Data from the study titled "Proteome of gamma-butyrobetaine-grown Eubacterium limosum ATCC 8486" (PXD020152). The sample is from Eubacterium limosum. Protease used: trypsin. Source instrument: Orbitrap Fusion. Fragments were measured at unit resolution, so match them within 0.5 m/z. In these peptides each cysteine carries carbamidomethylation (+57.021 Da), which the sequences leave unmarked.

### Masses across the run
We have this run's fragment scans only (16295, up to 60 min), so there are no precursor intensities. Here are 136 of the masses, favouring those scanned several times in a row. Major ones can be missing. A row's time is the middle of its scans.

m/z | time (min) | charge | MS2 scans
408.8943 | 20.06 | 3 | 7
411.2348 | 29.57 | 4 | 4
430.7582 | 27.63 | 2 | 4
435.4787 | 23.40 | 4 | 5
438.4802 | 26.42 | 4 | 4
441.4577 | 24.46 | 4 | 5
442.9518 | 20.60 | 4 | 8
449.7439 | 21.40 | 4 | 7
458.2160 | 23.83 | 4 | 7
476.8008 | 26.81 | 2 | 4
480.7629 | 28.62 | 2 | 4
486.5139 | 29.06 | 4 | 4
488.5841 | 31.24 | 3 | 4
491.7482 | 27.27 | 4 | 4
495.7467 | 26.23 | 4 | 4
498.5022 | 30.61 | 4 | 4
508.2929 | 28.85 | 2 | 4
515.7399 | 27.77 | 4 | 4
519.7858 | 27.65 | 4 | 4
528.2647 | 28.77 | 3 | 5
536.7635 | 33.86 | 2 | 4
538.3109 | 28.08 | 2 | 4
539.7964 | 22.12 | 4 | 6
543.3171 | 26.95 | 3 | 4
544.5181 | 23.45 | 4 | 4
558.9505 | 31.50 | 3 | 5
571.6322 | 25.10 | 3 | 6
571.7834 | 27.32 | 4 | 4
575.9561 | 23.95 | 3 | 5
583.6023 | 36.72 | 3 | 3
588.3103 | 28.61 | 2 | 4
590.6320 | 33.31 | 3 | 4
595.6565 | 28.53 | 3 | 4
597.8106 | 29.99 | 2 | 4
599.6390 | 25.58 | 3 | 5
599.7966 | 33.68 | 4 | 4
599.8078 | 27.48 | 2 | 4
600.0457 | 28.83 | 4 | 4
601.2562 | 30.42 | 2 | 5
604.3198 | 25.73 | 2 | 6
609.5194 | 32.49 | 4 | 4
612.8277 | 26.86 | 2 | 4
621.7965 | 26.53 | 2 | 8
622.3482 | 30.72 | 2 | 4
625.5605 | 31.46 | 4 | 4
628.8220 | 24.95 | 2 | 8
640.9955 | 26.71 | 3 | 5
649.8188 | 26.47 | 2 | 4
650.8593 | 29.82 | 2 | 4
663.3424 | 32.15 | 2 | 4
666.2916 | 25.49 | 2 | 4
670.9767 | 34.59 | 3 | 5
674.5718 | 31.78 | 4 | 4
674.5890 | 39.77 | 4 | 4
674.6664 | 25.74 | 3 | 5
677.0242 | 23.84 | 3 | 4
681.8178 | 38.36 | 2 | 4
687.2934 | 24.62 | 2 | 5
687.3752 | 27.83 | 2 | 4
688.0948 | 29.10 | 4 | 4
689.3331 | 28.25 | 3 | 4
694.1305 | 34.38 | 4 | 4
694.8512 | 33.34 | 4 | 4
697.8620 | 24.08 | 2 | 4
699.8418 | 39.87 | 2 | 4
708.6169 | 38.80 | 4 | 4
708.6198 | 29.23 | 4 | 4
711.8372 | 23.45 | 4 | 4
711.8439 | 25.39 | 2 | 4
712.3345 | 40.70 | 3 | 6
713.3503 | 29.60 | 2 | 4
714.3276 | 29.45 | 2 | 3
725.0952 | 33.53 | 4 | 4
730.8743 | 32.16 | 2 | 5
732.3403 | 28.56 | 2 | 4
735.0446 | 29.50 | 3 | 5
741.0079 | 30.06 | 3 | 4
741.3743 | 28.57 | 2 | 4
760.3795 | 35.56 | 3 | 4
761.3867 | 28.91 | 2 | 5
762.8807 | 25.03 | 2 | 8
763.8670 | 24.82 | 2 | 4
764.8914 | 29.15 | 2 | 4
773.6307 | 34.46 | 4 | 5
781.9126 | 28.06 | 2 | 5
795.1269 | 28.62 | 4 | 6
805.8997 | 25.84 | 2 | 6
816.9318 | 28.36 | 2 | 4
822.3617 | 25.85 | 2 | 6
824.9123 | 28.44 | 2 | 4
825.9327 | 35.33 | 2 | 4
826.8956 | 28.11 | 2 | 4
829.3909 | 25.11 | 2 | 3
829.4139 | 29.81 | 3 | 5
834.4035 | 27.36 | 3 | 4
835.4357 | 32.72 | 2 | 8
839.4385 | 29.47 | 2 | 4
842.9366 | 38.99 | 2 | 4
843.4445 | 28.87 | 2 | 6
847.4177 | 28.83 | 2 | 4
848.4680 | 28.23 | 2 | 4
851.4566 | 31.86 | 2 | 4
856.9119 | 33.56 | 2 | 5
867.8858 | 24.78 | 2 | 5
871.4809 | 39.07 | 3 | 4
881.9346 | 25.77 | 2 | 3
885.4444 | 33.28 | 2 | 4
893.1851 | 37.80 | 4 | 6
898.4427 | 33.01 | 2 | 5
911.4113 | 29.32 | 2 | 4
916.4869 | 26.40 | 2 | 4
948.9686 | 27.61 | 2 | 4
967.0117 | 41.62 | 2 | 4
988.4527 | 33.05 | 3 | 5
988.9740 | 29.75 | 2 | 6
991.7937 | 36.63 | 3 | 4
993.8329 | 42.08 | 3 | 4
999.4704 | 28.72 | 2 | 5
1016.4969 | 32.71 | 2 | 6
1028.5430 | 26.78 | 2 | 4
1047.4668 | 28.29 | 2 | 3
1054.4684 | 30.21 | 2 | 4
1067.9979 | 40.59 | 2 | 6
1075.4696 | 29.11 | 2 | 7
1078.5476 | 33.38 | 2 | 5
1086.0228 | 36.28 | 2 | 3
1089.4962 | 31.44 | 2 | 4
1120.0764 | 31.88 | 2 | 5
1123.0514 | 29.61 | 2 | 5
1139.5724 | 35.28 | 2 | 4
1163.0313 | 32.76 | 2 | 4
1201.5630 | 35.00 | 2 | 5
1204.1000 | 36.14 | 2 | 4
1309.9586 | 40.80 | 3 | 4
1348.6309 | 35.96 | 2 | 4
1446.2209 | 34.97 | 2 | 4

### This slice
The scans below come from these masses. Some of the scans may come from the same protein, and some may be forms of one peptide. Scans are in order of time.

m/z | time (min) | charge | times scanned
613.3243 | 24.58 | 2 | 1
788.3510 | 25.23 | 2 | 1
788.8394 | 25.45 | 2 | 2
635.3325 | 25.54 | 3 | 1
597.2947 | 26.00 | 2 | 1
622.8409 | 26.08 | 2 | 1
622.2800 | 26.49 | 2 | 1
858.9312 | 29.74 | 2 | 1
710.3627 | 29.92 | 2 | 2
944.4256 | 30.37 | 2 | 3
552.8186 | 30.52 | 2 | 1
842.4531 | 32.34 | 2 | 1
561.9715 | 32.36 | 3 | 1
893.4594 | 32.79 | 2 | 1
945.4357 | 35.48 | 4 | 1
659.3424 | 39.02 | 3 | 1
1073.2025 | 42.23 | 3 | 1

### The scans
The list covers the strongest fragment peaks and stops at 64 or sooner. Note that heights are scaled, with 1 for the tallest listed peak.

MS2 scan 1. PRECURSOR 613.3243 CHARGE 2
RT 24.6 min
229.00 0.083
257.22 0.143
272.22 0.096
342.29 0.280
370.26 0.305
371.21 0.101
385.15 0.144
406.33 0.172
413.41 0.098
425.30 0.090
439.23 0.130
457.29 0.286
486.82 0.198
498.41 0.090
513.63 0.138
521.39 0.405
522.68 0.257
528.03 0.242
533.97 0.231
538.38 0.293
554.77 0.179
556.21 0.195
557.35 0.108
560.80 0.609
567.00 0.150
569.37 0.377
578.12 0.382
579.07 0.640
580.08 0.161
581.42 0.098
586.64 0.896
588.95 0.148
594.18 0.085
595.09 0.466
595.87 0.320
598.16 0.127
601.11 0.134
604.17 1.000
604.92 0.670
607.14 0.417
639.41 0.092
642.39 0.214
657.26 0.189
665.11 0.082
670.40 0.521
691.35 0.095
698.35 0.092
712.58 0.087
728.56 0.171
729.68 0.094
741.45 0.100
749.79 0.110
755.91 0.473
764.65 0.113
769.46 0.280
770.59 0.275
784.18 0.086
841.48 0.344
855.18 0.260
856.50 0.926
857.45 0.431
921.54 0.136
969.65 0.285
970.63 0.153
Annotated peaks: [(257.22, "b4"), (342.29, "a5"), (370.26, "b5"), (371.21, "b5 isotope"), (406.33, "y4"), (439.23, "b6-H2O"), (457.29, "b6"), (538.38, "b7-H2O"), (569.37, "y5"), (604.17, "prec-H2O++"), (639.41, "b8-H2O"), (670.40, "y6"), (769.46, "y7"), (856.50, "y8"), (857.45, "y8 isotope"), (921.54, "b10"), (969.65, "y9"), (970.63, "y9 isotope")]
Possible sequences:
1. GGAALSVTYTTGK (99%)
Source protein: Signal recognition particle protein (ffh, A0AAC9W485)

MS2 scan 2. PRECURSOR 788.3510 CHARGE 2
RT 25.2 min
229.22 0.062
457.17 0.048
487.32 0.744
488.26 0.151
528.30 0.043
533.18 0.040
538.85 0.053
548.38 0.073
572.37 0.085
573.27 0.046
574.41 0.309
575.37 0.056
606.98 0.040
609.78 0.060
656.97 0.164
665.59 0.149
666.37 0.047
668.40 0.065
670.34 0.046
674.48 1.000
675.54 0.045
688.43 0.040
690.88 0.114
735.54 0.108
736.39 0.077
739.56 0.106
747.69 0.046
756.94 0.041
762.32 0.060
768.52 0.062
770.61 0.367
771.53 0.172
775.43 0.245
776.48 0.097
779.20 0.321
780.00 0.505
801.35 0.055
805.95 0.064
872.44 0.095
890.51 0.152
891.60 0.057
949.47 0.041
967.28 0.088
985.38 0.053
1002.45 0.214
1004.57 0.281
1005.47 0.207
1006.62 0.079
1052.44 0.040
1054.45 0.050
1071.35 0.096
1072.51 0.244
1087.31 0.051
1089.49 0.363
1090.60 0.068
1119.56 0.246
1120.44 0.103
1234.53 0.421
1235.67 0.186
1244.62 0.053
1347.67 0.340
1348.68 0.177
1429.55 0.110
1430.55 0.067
Annotated peaks: [(229.22, "b2"), (457.17, "b4"), (487.32, "y4"), (488.26, "y4 isotope"), (572.37, "b5"), (574.41, "y5"), (575.37, "y5 isotope"), (665.59, "y12-H2O++"), (668.40, "b6-H2O"), (670.34, "y6-H2O"), (674.48, "y12++"), (688.43, "y6"), (775.43, "y7"), (776.48, "y7 isotope"), (779.20, "prec-H2O++"), (801.35, "b7"), (872.44, "y8-H2O"), (890.51, "y8"), (891.60, "y8 isotope"), (985.38, "b9-NH3"), (1002.45, "b9"), (1004.57, "y9"), (1005.47, "y9 isotope"), (1072.51, "b10-NH3"), (1089.49, "b10"), (1090.60, "b10 isotope"), (1119.56, "y10"), (1120.44, "y10 isotope"), (1234.53, "y11"), (1235.67, "y11 isotope"), (1347.67, "y12"), (1348.68, "y12 isotope"), (1429.55, "b13"), (1430.55, "b13 isotope")]
Possible sequences:
1. VELDDNDSNSPGWK (99%)
Source protein: Proline--tRNA ligase (proS, A0AAC9W351)

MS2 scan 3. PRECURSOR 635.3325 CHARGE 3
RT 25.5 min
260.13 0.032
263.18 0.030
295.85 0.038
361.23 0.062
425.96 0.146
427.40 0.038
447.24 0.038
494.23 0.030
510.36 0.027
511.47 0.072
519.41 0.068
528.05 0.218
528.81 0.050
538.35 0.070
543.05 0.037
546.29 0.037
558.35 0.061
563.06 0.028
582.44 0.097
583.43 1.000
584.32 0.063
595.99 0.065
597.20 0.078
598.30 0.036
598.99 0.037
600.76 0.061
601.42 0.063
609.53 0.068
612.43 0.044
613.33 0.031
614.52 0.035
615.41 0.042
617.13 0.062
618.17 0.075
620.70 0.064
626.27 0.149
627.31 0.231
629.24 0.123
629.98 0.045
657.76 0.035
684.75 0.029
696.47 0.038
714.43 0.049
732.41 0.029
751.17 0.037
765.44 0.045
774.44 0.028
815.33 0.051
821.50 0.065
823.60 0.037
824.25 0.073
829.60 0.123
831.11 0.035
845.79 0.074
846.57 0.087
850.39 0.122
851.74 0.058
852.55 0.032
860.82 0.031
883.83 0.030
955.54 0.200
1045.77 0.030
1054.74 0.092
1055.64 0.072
Annotated peaks: [(425.96, "b8++"), (519.41, "b5"), (528.05, "y10++"), (583.43, "y11-H2O++"), (595.99, "b11++"), (714.43, "y7"), (829.60, "y8"), (850.39, "b8"), (1054.74, "y10"), (1055.64, "y10 isotope")]
Possible sequences:
1. GRPAHAMEPQN[Deamidated]GVNALLK (98%)
Source protein: Xaa-His dipeptidase (B2M23_16060, A0AAC9QWA9)

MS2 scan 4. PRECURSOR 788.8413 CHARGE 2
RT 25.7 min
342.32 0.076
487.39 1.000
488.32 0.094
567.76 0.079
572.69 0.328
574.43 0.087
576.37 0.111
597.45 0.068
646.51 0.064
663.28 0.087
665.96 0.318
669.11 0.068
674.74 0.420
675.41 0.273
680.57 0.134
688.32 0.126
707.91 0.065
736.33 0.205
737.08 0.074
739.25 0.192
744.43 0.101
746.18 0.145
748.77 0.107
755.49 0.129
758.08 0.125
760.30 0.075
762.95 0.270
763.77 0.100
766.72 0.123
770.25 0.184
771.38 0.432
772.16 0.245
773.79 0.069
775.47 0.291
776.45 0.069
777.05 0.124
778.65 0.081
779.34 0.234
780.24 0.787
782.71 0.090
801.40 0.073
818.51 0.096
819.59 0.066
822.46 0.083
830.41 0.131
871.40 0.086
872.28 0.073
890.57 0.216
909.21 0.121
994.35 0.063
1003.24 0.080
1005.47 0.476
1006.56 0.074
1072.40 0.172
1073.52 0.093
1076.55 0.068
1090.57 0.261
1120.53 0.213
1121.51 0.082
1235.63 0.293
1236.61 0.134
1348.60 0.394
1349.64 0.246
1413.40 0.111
Against scan 2, this peptide measures about 0.98 Da heavier. Shared peaks include that scan's y4, y5, y6, y7, y8 and y12++.
Annotated peaks: [(342.32, "b3"), (487.39, "y4"), (488.32, "y4 isotope"), (574.43, "y5"), (665.96, "y12-H2O++"), (674.74, "y12++"), (688.32, "y6"), (775.47, "y7"), (776.45, "y7 isotope"), (780.24, "prec-H2O++"), (871.40, "b8-H2O"), (890.57, "y8"), (1005.47, "y9"), (1006.56, "y9 isotope"), (1090.57, "b10"), (1120.53, "y10"), (1121.51, "y10 isotope"), (1235.63, "y11"), (1236.61, "y11 isotope"), (1348.60, "y12"), (1349.64, "y12 isotope")]
Possible sequences:
1. VELDDN[Deamidated]DSNSPGWK (98%)
Source protein: Proline--tRNA ligase (proS, A0AAC9W351)

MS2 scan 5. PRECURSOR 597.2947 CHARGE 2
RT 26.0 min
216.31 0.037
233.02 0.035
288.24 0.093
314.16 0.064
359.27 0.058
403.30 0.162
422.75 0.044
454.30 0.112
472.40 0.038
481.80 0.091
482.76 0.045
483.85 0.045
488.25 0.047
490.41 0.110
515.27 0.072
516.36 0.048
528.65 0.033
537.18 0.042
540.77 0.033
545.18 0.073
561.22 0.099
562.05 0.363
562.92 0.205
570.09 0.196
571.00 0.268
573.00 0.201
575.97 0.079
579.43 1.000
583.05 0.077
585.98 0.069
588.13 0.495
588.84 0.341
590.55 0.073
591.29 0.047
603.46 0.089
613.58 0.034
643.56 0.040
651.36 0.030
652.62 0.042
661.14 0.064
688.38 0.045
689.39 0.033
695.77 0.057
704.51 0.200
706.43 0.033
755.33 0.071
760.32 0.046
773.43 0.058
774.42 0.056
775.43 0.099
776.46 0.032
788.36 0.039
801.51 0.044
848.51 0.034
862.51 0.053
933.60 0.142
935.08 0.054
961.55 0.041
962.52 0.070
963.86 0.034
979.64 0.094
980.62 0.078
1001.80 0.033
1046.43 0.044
Annotated peaks: [(288.24, "y2"), (314.16, "b3-H2O"), (403.30, "y3"), (490.41, "b5"), (516.36, "y4"), (588.13, "prec-H2O++"), (591.29, "b6"), (603.46, "y5"), (704.51, "y6"), (773.43, "b8-H2O"), (775.43, "y7"), (776.46, "y7 isotope"), (862.51, "y8"), (933.60, "y9")]
Possible sequences:
1. EMASATSIDLR (99%)
Source protein: Aminotransferase (PTZ04_19405, A0ABT5UWU0)

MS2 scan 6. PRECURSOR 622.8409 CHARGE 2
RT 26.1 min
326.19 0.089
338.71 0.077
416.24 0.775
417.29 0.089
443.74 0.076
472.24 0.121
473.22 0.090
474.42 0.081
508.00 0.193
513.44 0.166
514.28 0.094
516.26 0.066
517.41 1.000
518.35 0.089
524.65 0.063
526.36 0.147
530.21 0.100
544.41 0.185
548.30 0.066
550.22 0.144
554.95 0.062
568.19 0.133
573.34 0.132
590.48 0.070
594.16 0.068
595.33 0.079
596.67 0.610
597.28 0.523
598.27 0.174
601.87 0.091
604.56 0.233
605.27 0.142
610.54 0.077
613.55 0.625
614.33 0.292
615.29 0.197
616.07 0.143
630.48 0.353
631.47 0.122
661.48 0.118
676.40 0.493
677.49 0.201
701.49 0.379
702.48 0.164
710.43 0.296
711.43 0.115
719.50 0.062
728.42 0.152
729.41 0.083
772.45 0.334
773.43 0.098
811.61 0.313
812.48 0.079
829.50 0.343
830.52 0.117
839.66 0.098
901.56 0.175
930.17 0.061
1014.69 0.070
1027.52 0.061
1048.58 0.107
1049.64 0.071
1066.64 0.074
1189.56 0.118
Annotated peaks: [(326.19, "b3-H2O"), (416.24, "y4"), (417.29, "y4 isotope"), (508.00, "y10++"), (516.26, "a5"), (517.41, "y5"), (518.35, "y5 isotope"), (526.36, "b5-H2O"), (544.41, "b5"), (597.28, "b6-H2O"), (598.27, "b6-H2O isotope"), (613.55, "prec-H2O++"), (630.48, "y6"), (631.47, "y6 isotope"), (701.49, "y7"), (702.48, "y7 isotope"), (710.43, "b7-H2O"), (711.43, "b7-H2O isotope"), (728.42, "b7"), (729.41, "b7 isotope"), (772.45, "y8"), (773.43, "y8 isotope"), (829.50, "b8"), (830.52, "b8 isotope"), (901.56, "y9"), (1014.69, "y10")]
Possible sequences:
1. ETIEAAITPATK (99%)
Source protein: Aminotransferase (PTZ04_19405, A0ABT5UWU0)

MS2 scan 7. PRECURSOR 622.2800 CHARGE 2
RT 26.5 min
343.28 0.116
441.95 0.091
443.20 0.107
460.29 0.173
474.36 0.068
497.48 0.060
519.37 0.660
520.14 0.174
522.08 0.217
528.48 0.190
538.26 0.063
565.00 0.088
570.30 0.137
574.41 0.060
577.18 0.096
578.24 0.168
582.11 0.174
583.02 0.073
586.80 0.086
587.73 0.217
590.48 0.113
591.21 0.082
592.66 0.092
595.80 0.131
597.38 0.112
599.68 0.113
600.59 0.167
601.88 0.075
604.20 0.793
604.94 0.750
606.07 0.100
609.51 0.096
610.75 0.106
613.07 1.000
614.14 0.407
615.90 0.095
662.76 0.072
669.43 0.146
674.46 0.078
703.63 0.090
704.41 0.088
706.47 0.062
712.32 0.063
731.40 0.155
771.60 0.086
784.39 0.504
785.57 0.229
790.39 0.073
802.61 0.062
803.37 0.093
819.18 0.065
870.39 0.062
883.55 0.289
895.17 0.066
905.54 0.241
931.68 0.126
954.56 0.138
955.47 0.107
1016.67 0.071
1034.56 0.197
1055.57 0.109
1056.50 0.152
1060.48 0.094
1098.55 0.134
Annotated peaks: [(343.28, "b4-H2O"), (460.29, "b5"), (519.37, "y9-H2O++"), (528.48, "y9++"), (538.26, "y4"), (613.07, "prec-H2O++"), (669.43, "y5"), (706.47, "b7"), (784.39, "y6"), (785.57, "y6 isotope"), (803.37, "b8-H2O"), (883.55, "y7"), (954.56, "y8"), (955.47, "y8 isotope"), (1055.57, "y9")]
Possible sequences:
1. TSTAVDMDEFK (99%)
Source protein: Proline--tRNA ligase (proS, A0AAC9W351)

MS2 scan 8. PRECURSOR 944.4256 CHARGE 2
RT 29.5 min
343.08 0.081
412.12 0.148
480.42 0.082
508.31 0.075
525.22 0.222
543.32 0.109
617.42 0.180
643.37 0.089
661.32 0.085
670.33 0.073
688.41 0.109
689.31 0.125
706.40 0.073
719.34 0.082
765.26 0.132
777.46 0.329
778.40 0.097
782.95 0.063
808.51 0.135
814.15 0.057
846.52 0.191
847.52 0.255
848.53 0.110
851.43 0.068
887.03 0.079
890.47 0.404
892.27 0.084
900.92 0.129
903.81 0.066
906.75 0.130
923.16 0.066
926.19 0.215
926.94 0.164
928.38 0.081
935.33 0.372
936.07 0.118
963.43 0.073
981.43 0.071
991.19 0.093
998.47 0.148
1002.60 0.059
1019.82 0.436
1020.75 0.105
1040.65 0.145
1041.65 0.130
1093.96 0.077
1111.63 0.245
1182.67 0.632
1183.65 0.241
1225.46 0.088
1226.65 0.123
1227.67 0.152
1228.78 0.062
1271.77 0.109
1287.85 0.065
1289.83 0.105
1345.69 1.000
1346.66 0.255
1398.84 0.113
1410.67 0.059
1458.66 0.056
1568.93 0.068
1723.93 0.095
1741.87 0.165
Annotated peaks: [(412.12, "b4-H2O"), (525.22, "b5-H2O"), (543.32, "b5"), (617.42, "y5"), (688.41, "b6-H2O"), (689.31, "b6-NH3"), (706.40, "b6"), (777.46, "y6"), (778.40, "y6 isotope"), (851.43, "b7-H2O"), (890.47, "y7"), (935.33, "prec-H2O++"), (981.43, "b8-NH3"), (998.47, "b8"), (1002.60, "y8-NH3"), (1019.82, "y8"), (1020.75, "y8 isotope"), (1111.63, "b9"), (1182.67, "y9"), (1183.65, "y9 isotope"), (1345.69, "y10"), (1346.66, "y10 isotope"), (1458.66, "y11"), (1741.87, "b14")]
Possible sequences:
1. EGNEIYYELCNEQVK (99%)
Source protein: Metalloregulator ArsR/SmtB family transcription factor (B2M23_01285, A0AAC9QR78)

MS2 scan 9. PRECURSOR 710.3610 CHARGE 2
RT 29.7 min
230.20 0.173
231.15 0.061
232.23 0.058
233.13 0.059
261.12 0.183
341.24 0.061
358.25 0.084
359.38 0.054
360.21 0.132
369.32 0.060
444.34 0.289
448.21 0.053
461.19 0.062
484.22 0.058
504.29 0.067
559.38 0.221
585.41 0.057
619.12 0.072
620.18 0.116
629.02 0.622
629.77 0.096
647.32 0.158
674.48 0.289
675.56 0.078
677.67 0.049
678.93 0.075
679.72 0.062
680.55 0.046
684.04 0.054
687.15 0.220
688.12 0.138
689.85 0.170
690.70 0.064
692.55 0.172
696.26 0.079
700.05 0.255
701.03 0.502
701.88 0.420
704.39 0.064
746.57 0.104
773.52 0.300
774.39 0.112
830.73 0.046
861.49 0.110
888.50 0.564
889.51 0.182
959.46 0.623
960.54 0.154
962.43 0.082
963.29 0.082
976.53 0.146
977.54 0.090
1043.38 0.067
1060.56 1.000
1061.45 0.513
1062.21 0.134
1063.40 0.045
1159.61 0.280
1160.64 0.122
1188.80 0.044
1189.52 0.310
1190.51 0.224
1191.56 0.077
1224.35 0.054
Annotated peaks: [(232.23, "y2"), (233.13, "a2"), (261.12, "b2"), (360.21, "b3"), (444.34, "y4"), (461.19, "b4"), (504.29, "a5"), (559.38, "y5"), (629.02, "y12++"), (647.32, "b6"), (674.48, "y6"), (675.56, "y6 isotope"), (701.03, "prec-H2O++"), (773.52, "y7"), (774.39, "y7 isotope"), (861.49, "b8"), (888.50, "y8"), (889.51, "y8 isotope"), (959.46, "y9"), (960.54, "y9 isotope"), (976.53, "b9"), (977.54, "b9 isotope"), (1060.56, "y10"), (1061.45, "y10 isotope"), (1159.61, "y11"), (1160.64, "y11 isotope")]
Possible sequences:
1. YPVTADVDDIVGR (99%)
Source protein: Xaa-His dipeptidase (B2M23_16060, A0AAC9QWA9)

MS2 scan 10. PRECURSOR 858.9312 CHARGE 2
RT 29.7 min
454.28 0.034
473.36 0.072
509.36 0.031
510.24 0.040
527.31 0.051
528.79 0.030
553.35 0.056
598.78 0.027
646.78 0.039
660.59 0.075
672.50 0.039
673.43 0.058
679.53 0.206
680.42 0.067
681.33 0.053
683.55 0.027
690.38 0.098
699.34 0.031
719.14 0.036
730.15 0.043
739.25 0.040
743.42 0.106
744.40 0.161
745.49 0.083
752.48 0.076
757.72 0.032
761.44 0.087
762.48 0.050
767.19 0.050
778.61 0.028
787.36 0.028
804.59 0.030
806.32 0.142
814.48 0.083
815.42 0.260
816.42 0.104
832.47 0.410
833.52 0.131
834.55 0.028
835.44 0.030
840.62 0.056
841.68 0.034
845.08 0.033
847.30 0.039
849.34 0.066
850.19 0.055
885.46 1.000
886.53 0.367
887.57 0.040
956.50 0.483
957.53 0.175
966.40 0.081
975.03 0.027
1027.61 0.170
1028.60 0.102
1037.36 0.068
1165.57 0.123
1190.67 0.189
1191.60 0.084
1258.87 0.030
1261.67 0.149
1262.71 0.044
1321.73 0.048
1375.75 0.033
Annotated peaks: [(473.36, "y4"), (509.36, "b5-H2O"), (510.24, "b5-NH3"), (527.31, "b5"), (672.50, "b6-H2O"), (673.43, "b6-NH3"), (690.38, "b6"), (743.42, "b7-H2O"), (744.40, "b7-NH3"), (745.49, "b7-NH3 isotope"), (761.44, "b7"), (762.48, "b7 isotope"), (814.48, "b8-H2O"), (815.42, "b8-NH3"), (816.42, "b8-NH3 isotope"), (832.47, "b8"), (833.52, "b8 isotope"), (885.46, "y8"), (886.53, "y8 isotope"), (956.50, "y9"), (957.53, "y9 isotope"), (1027.61, "y10"), (1028.60, "y10 isotope"), (1190.67, "y11"), (1191.60, "y11 isotope"), (1261.67, "y12"), (1262.71, "y12 isotope")]
Possible sequences:
1. ENVLAYAAPEGENALR (90%)
Source protein: Aminotransferase (PTZ04_19405, A0ABT5UWU0)

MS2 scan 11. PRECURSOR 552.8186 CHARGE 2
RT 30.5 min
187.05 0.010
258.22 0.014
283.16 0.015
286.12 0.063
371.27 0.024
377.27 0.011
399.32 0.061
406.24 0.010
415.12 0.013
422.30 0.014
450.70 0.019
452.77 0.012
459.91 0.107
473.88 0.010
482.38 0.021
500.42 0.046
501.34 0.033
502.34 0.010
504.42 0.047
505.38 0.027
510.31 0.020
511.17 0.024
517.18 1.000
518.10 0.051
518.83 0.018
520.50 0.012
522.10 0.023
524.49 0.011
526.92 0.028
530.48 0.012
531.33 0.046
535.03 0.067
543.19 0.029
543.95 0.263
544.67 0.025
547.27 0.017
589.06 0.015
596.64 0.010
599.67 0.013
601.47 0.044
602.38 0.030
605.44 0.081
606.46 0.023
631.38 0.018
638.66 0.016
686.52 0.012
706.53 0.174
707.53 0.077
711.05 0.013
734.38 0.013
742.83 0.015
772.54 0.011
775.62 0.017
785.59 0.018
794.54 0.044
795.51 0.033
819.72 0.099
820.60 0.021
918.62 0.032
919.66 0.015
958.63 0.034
Annotated peaks: [(286.12, "b3"), (371.27, "a4"), (399.32, "b4"), (459.91, "y8++"), (482.38, "b5-H2O"), (500.42, "b5"), (504.42, "y4"), (543.95, "prec-H2O++"), (601.47, "b6"), (605.44, "y5"), (606.46, "y5 isotope"), (706.53, "y6"), (707.53, "y6 isotope"), (794.54, "b8-NH3"), (819.72, "y7"), (820.60, "y7 isotope"), (918.62, "y8"), (919.66, "y8 isotope"), (958.63, "b9")]
Possible sequences:
1. GEVLTTPLFK (99%)
Source protein: Uma2 family endonuclease (B2M23_05945, A0AAC9W1X5)

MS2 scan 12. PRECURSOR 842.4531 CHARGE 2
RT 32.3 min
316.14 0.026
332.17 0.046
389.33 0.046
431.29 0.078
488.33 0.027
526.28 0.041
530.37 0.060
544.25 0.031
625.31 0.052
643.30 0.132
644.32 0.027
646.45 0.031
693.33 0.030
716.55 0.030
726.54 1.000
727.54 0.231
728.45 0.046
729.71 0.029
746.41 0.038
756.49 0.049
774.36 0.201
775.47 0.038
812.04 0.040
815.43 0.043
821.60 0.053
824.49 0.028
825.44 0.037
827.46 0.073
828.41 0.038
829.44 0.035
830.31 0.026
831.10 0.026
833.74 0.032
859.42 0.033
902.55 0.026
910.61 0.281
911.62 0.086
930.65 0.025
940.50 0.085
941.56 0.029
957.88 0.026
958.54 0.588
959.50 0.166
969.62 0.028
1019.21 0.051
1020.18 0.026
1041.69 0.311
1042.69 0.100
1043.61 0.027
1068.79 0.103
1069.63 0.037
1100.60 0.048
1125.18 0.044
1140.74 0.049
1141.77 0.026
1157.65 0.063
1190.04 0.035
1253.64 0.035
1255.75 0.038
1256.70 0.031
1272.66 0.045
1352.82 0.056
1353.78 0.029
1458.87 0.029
Annotated peaks: [(332.17, "y3"), (431.29, "y4"), (526.28, "b5-H2O"), (530.37, "y5"), (544.25, "b5"), (625.31, "b6-H2O"), (643.30, "b6"), (644.32, "b6 isotope"), (726.54, "y7"), (727.54, "y7 isotope"), (746.41, "a7"), (756.49, "b7-H2O"), (774.36, "b7"), (775.47, "b7 isotope"), (821.60, "y8-H2O"), (827.46, "b8-H2O"), (828.41, "b8-H2O isotope"), (910.61, "y9"), (911.62, "y9 isotope"), (940.50, "b9-H2O"), (941.56, "b9-H2O isotope"), (958.54, "b9"), (959.50, "b9 isotope"), (1041.69, "y10"), (1042.69, "y10 isotope"), (1140.74, "y11"), (1141.77, "y11 isotope"), (1253.64, "b12"), (1255.75, "y12"), (1256.70, "y12 isotope"), (1352.82, "b13"), (1353.78, "b13 isotope")]
Possible sequences:
1. EVAEDVMAIPVVVGQK (99%)
Source protein: Proline--tRNA ligase (proS, A0AAC9W351)

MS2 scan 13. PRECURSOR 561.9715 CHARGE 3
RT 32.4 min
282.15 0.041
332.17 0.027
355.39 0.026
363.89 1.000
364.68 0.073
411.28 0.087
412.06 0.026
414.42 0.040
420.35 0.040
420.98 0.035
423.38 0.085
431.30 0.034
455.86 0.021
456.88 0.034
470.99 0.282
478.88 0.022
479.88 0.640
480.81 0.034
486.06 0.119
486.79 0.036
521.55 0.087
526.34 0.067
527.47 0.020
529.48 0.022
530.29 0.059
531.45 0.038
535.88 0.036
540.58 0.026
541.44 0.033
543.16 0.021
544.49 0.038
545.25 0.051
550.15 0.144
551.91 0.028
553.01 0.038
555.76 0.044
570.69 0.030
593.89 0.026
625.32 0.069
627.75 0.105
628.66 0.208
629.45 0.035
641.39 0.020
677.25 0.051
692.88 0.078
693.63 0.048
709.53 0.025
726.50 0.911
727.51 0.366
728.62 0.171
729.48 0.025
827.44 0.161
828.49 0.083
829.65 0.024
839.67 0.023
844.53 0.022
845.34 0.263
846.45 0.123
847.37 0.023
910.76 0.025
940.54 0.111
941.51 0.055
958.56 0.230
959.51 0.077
The same neutral mass as scan 12, in a different charge state and at about the same time. Shared peaks include scan 12's b9, y3, y4, y5 and y7.
Annotated peaks: [(282.15, "b3-H2O"), (332.17, "y3"), (363.89, "y7++"), (411.28, "b4-H2O or y8-H2O++"), (420.35, "y8++"), (423.38, "b8++"), (431.30, "y4"), (455.86, "y9++"), (470.99, "b9-H2O++"), (479.88, "b9++"), (521.55, "y10++"), (530.29, "y5"), (625.32, "b6-H2O"), (627.75, "b12++"), (628.66, "y12++"), (692.88, "y13++"), (726.50, "y7"), (727.51, "y7 isotope"), (827.44, "b8-H2O"), (828.49, "b8-H2O isotope"), (839.67, "y8"), (845.34, "b8"), (846.45, "b8 isotope"), (940.54, "b9-H2O"), (941.51, "b9-H2O isotope"), (958.56, "b9"), (959.51, "b9 isotope")]
Possible sequences:
1. EVAEDVMAIPVVVGQK (99%)
Source protein: Proline--tRNA ligase (proS, A0AAC9W351)

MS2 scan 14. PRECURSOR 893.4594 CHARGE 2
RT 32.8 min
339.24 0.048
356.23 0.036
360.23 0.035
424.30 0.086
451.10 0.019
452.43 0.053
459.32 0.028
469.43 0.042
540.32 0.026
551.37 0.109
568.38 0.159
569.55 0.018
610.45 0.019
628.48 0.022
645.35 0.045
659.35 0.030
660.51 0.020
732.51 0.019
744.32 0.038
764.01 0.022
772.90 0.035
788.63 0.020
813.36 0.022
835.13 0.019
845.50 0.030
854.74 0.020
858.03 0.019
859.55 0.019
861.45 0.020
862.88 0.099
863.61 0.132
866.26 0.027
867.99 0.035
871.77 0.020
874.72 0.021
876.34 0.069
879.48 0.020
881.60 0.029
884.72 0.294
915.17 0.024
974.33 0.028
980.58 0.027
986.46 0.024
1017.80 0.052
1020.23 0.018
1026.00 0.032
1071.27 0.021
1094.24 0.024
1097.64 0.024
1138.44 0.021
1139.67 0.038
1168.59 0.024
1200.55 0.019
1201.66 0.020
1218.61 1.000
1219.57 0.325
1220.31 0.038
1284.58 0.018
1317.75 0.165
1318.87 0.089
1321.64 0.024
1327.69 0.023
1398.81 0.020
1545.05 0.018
Annotated peaks: [(339.24, "b3-NH3"), (356.23, "b3"), (360.23, "y3"), (452.43, "b4-NH3"), (459.32, "y4"), (469.43, "b4"), (540.32, "a5"), (551.37, "b5-NH3"), (568.38, "b5"), (569.55, "b5 isotope"), (659.35, "y6"), (772.90, "y14++"), (884.72, "prec-H2O++"), (980.58, "b9-H2O"), (1200.55, "y11-H2O"), (1201.66, "y11-NH3"), (1218.61, "y11"), (1219.57, "y11 isotope"), (1317.75, "y12"), (1318.87, "y12 isotope"), (1327.69, "b12")]
Possible sequences:
1. QINIVPDFAEAEVQGR (99%)
Source protein: Xaa-His dipeptidase (B2M23_16060, A0AAC9QWA9)

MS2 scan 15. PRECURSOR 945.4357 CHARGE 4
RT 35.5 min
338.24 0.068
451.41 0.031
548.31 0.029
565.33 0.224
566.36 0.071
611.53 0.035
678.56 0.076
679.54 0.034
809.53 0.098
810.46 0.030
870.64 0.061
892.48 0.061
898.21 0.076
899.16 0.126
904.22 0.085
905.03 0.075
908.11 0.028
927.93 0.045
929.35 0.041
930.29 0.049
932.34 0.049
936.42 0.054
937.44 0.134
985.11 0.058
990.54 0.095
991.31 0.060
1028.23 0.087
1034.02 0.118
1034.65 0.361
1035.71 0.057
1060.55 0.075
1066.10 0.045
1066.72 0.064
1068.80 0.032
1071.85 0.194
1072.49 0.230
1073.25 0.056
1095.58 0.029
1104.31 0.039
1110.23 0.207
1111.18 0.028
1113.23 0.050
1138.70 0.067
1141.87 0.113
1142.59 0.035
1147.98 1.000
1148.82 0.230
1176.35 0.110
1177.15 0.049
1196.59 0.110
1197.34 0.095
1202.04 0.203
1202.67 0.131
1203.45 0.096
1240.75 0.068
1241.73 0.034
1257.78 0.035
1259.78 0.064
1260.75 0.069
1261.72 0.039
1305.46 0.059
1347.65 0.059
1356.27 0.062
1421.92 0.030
Annotated peaks: [(338.24, "y2"), (451.41, "y3"), (548.31, "y4-NH3"), (565.33, "y4"), (566.36, "y4 isotope"), (678.56, "y5"), (679.54, "y5 isotope"), (809.53, "y6"), (810.46, "y6 isotope"), (892.48, "b7"), (899.16, "b15++"), (904.22, "b23+++"), (937.44, "y7"), (990.54, "b25+++"), (1060.55, "b9-H2O"), (1071.85, "b27+++"), (1110.23, "b28+++"), (1147.98, "b29+++"), (1176.35, "b20++"), (1202.04, "b30+++"), (1240.75, "b21++")]
Possible sequences:
1. TSEFLWQEGHTLHETPEEAQEETMQMLNIYR selected as M+1 (98%)
Source protein: Proline--tRNA ligase (proS, A0AAC9W351)

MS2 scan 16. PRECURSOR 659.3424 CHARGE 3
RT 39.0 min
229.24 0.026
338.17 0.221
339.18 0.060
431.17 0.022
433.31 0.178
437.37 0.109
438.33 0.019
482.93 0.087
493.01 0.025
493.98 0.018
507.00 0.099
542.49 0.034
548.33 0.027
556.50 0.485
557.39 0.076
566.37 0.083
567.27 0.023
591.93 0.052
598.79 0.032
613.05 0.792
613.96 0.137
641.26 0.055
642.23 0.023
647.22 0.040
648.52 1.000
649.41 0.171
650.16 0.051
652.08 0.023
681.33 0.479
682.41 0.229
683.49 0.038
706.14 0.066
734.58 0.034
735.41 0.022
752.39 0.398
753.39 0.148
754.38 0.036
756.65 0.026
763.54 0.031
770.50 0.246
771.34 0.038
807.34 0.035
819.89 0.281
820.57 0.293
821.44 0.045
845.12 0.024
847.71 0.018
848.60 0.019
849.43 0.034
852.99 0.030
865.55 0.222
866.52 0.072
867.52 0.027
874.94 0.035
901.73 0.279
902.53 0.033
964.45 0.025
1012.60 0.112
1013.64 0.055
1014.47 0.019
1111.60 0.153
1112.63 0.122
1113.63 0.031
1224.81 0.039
Annotated peaks: [(229.24, "b2"), (338.17, "y2"), (433.31, "y7++"), (437.37, "y3"), (438.33, "y3 isotope"), (482.93, "y8++"), (507.00, "b9++"), (548.33, "y4-H2O"), (556.50, "b10++"), (566.37, "y4"), (567.27, "y4 isotope"), (613.05, "b11++"), (648.52, "b12++"), (681.33, "y5"), (682.41, "y5 isotope"), (706.14, "b13++"), (752.39, "y6"), (753.39, "y6 isotope"), (770.50, "b14++"), (819.89, "b15++"), (849.43, "b8"), (865.55, "y7"), (866.52, "y7 isotope"), (901.73, "b16++"), (964.45, "y8"), (1012.60, "b9"), (1013.64, "b9 isotope"), (1111.60, "b10"), (1112.63, "b10 isotope"), (1224.81, "b11")]
Possible sequences:
1. DIALAHDLYVIADEVYR (99%)
Source protein: Aminotransferase (PTZ04_19405, A0ABT5UWU0)

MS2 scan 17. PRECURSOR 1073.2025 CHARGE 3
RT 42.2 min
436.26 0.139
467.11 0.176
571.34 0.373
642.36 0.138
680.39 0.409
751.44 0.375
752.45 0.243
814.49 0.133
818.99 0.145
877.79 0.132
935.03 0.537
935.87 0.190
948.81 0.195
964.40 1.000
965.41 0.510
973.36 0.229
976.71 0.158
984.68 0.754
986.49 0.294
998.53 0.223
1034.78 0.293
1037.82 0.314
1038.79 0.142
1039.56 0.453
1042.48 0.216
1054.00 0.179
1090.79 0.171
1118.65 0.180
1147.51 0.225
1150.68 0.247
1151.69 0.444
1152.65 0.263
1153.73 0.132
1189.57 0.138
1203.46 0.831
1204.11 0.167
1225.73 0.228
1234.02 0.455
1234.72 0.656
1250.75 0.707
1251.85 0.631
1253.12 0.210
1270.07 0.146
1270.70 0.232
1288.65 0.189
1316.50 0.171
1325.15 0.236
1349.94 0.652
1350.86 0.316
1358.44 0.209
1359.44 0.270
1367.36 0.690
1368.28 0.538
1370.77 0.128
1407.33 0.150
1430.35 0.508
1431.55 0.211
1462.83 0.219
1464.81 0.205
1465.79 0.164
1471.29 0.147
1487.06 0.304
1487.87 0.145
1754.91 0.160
Annotated peaks: [(436.26, "y3"), (680.39, "y5"), (751.44, "y6"), (877.79, "b16++ or y16++"), (935.03, "y17++"), (964.40, "y8"), (965.41, "y8 isotope"), (984.68, "y18++"), (1034.78, "b19++"), (1090.79, "y20++"), (1118.65, "b21-H2O++"), (1147.51, "y21++"), (1150.68, "y10"), (1151.69, "b10"), (1152.65, "b10 isotope"), (1203.46, "y22++"), (1234.02, "b23++"), (1250.75, "b11"), (1251.85, "b11 isotope"), (1270.07, "b24++"), (1349.94, "b12"), (1350.86, "b12 isotope"), (1358.44, "y25-H2O++"), (1367.36, "y25++"), (1464.81, "y13 or b13")]
Possible sequences:
1. ELLEPTEILLVVDGMTGQESVNVADEFNR (99%)
Source protein: Signal recognition particle protein (ffh, A0AAC9W485)

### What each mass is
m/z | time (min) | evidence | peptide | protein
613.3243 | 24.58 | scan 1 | GGAALSVTYTTGK | ffh
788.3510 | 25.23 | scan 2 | VELDDNDSNSPGWK | proS
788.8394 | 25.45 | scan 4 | VELDDN[Deamidated]DSNSPGWK | proS
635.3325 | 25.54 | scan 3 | GRPAHAMEPQN[Deamidated]GVNALLK | Xaa-His dipeptidase (A0AAC9QWA9)
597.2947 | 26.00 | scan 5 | EMASATSIDLR | Aminotransferase (A0ABT5UWU0)
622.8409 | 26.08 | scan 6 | ETIEAAITPATK | Aminotransferase (A0ABT5UWU0)
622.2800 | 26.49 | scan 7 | TSTAVDMDEFK | proS
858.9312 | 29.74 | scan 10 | ENVLAYAAPEGENALR | Aminotransferase (A0ABT5UWU0)
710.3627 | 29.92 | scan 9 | YPVTADVDDIVGR | Xaa-His dipeptidase (A0AAC9QWA9)
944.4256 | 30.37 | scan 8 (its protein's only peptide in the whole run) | EGNEIYYELCNEQVK | Metalloregulator ArsR/SmtB family transcription factor (A0AAC9QR78) (rests on one peptide)
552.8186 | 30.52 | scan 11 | GEVLTTPLFK | Uma2 family endonuclease (A0AAC9W1X5)
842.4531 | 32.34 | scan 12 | EVAEDVMAIPVVVGQK | proS
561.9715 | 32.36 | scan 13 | EVAEDVMAIPVVVGQK | proS
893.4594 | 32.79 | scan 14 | QINIVPDFAEAEVQGR | Xaa-His dipeptidase (A0AAC9QWA9)
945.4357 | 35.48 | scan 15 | TSEFLWQEGHTLHETPEEAQEETMQMLNIYR selected as M+1 | proS
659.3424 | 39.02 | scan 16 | DIALAHDLYVIADEVYR | Aminotransferase (A0ABT5UWU0)
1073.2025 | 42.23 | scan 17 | ELLEPTEILLVVDGMTGQESVNVADEFNR | ffh

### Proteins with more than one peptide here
- Scans 1 and 17: 2 peptides of Signal recognition particle protein (ffh, A0AAC9W485). These scans cover residues 211-239 and 257-269 of its 448 residues.
- Scans 2, 4, 7, 12, 13 and 15: 4 peptides of Proline--tRNA ligase (proS, A0AAC9W351). These scans cover residues 158-204, 324-337 and 407-417 of its 483 residues.
- Scans 3, 9 and 14: 3 peptides of Xaa-His dipeptidase (B2M23_16060, A0AAC9QWA9). These scans cover residues 207-222, 228-245 and 305-317 of its 426 residues.
- Scans 5, 6, 10 and 16: 4 peptides of Aminotransferase (PTZ04_19405, A0ABT5UWU0). These scans cover residues 57-72, 127-137, 153-164 and 189-205 of its 402 residues.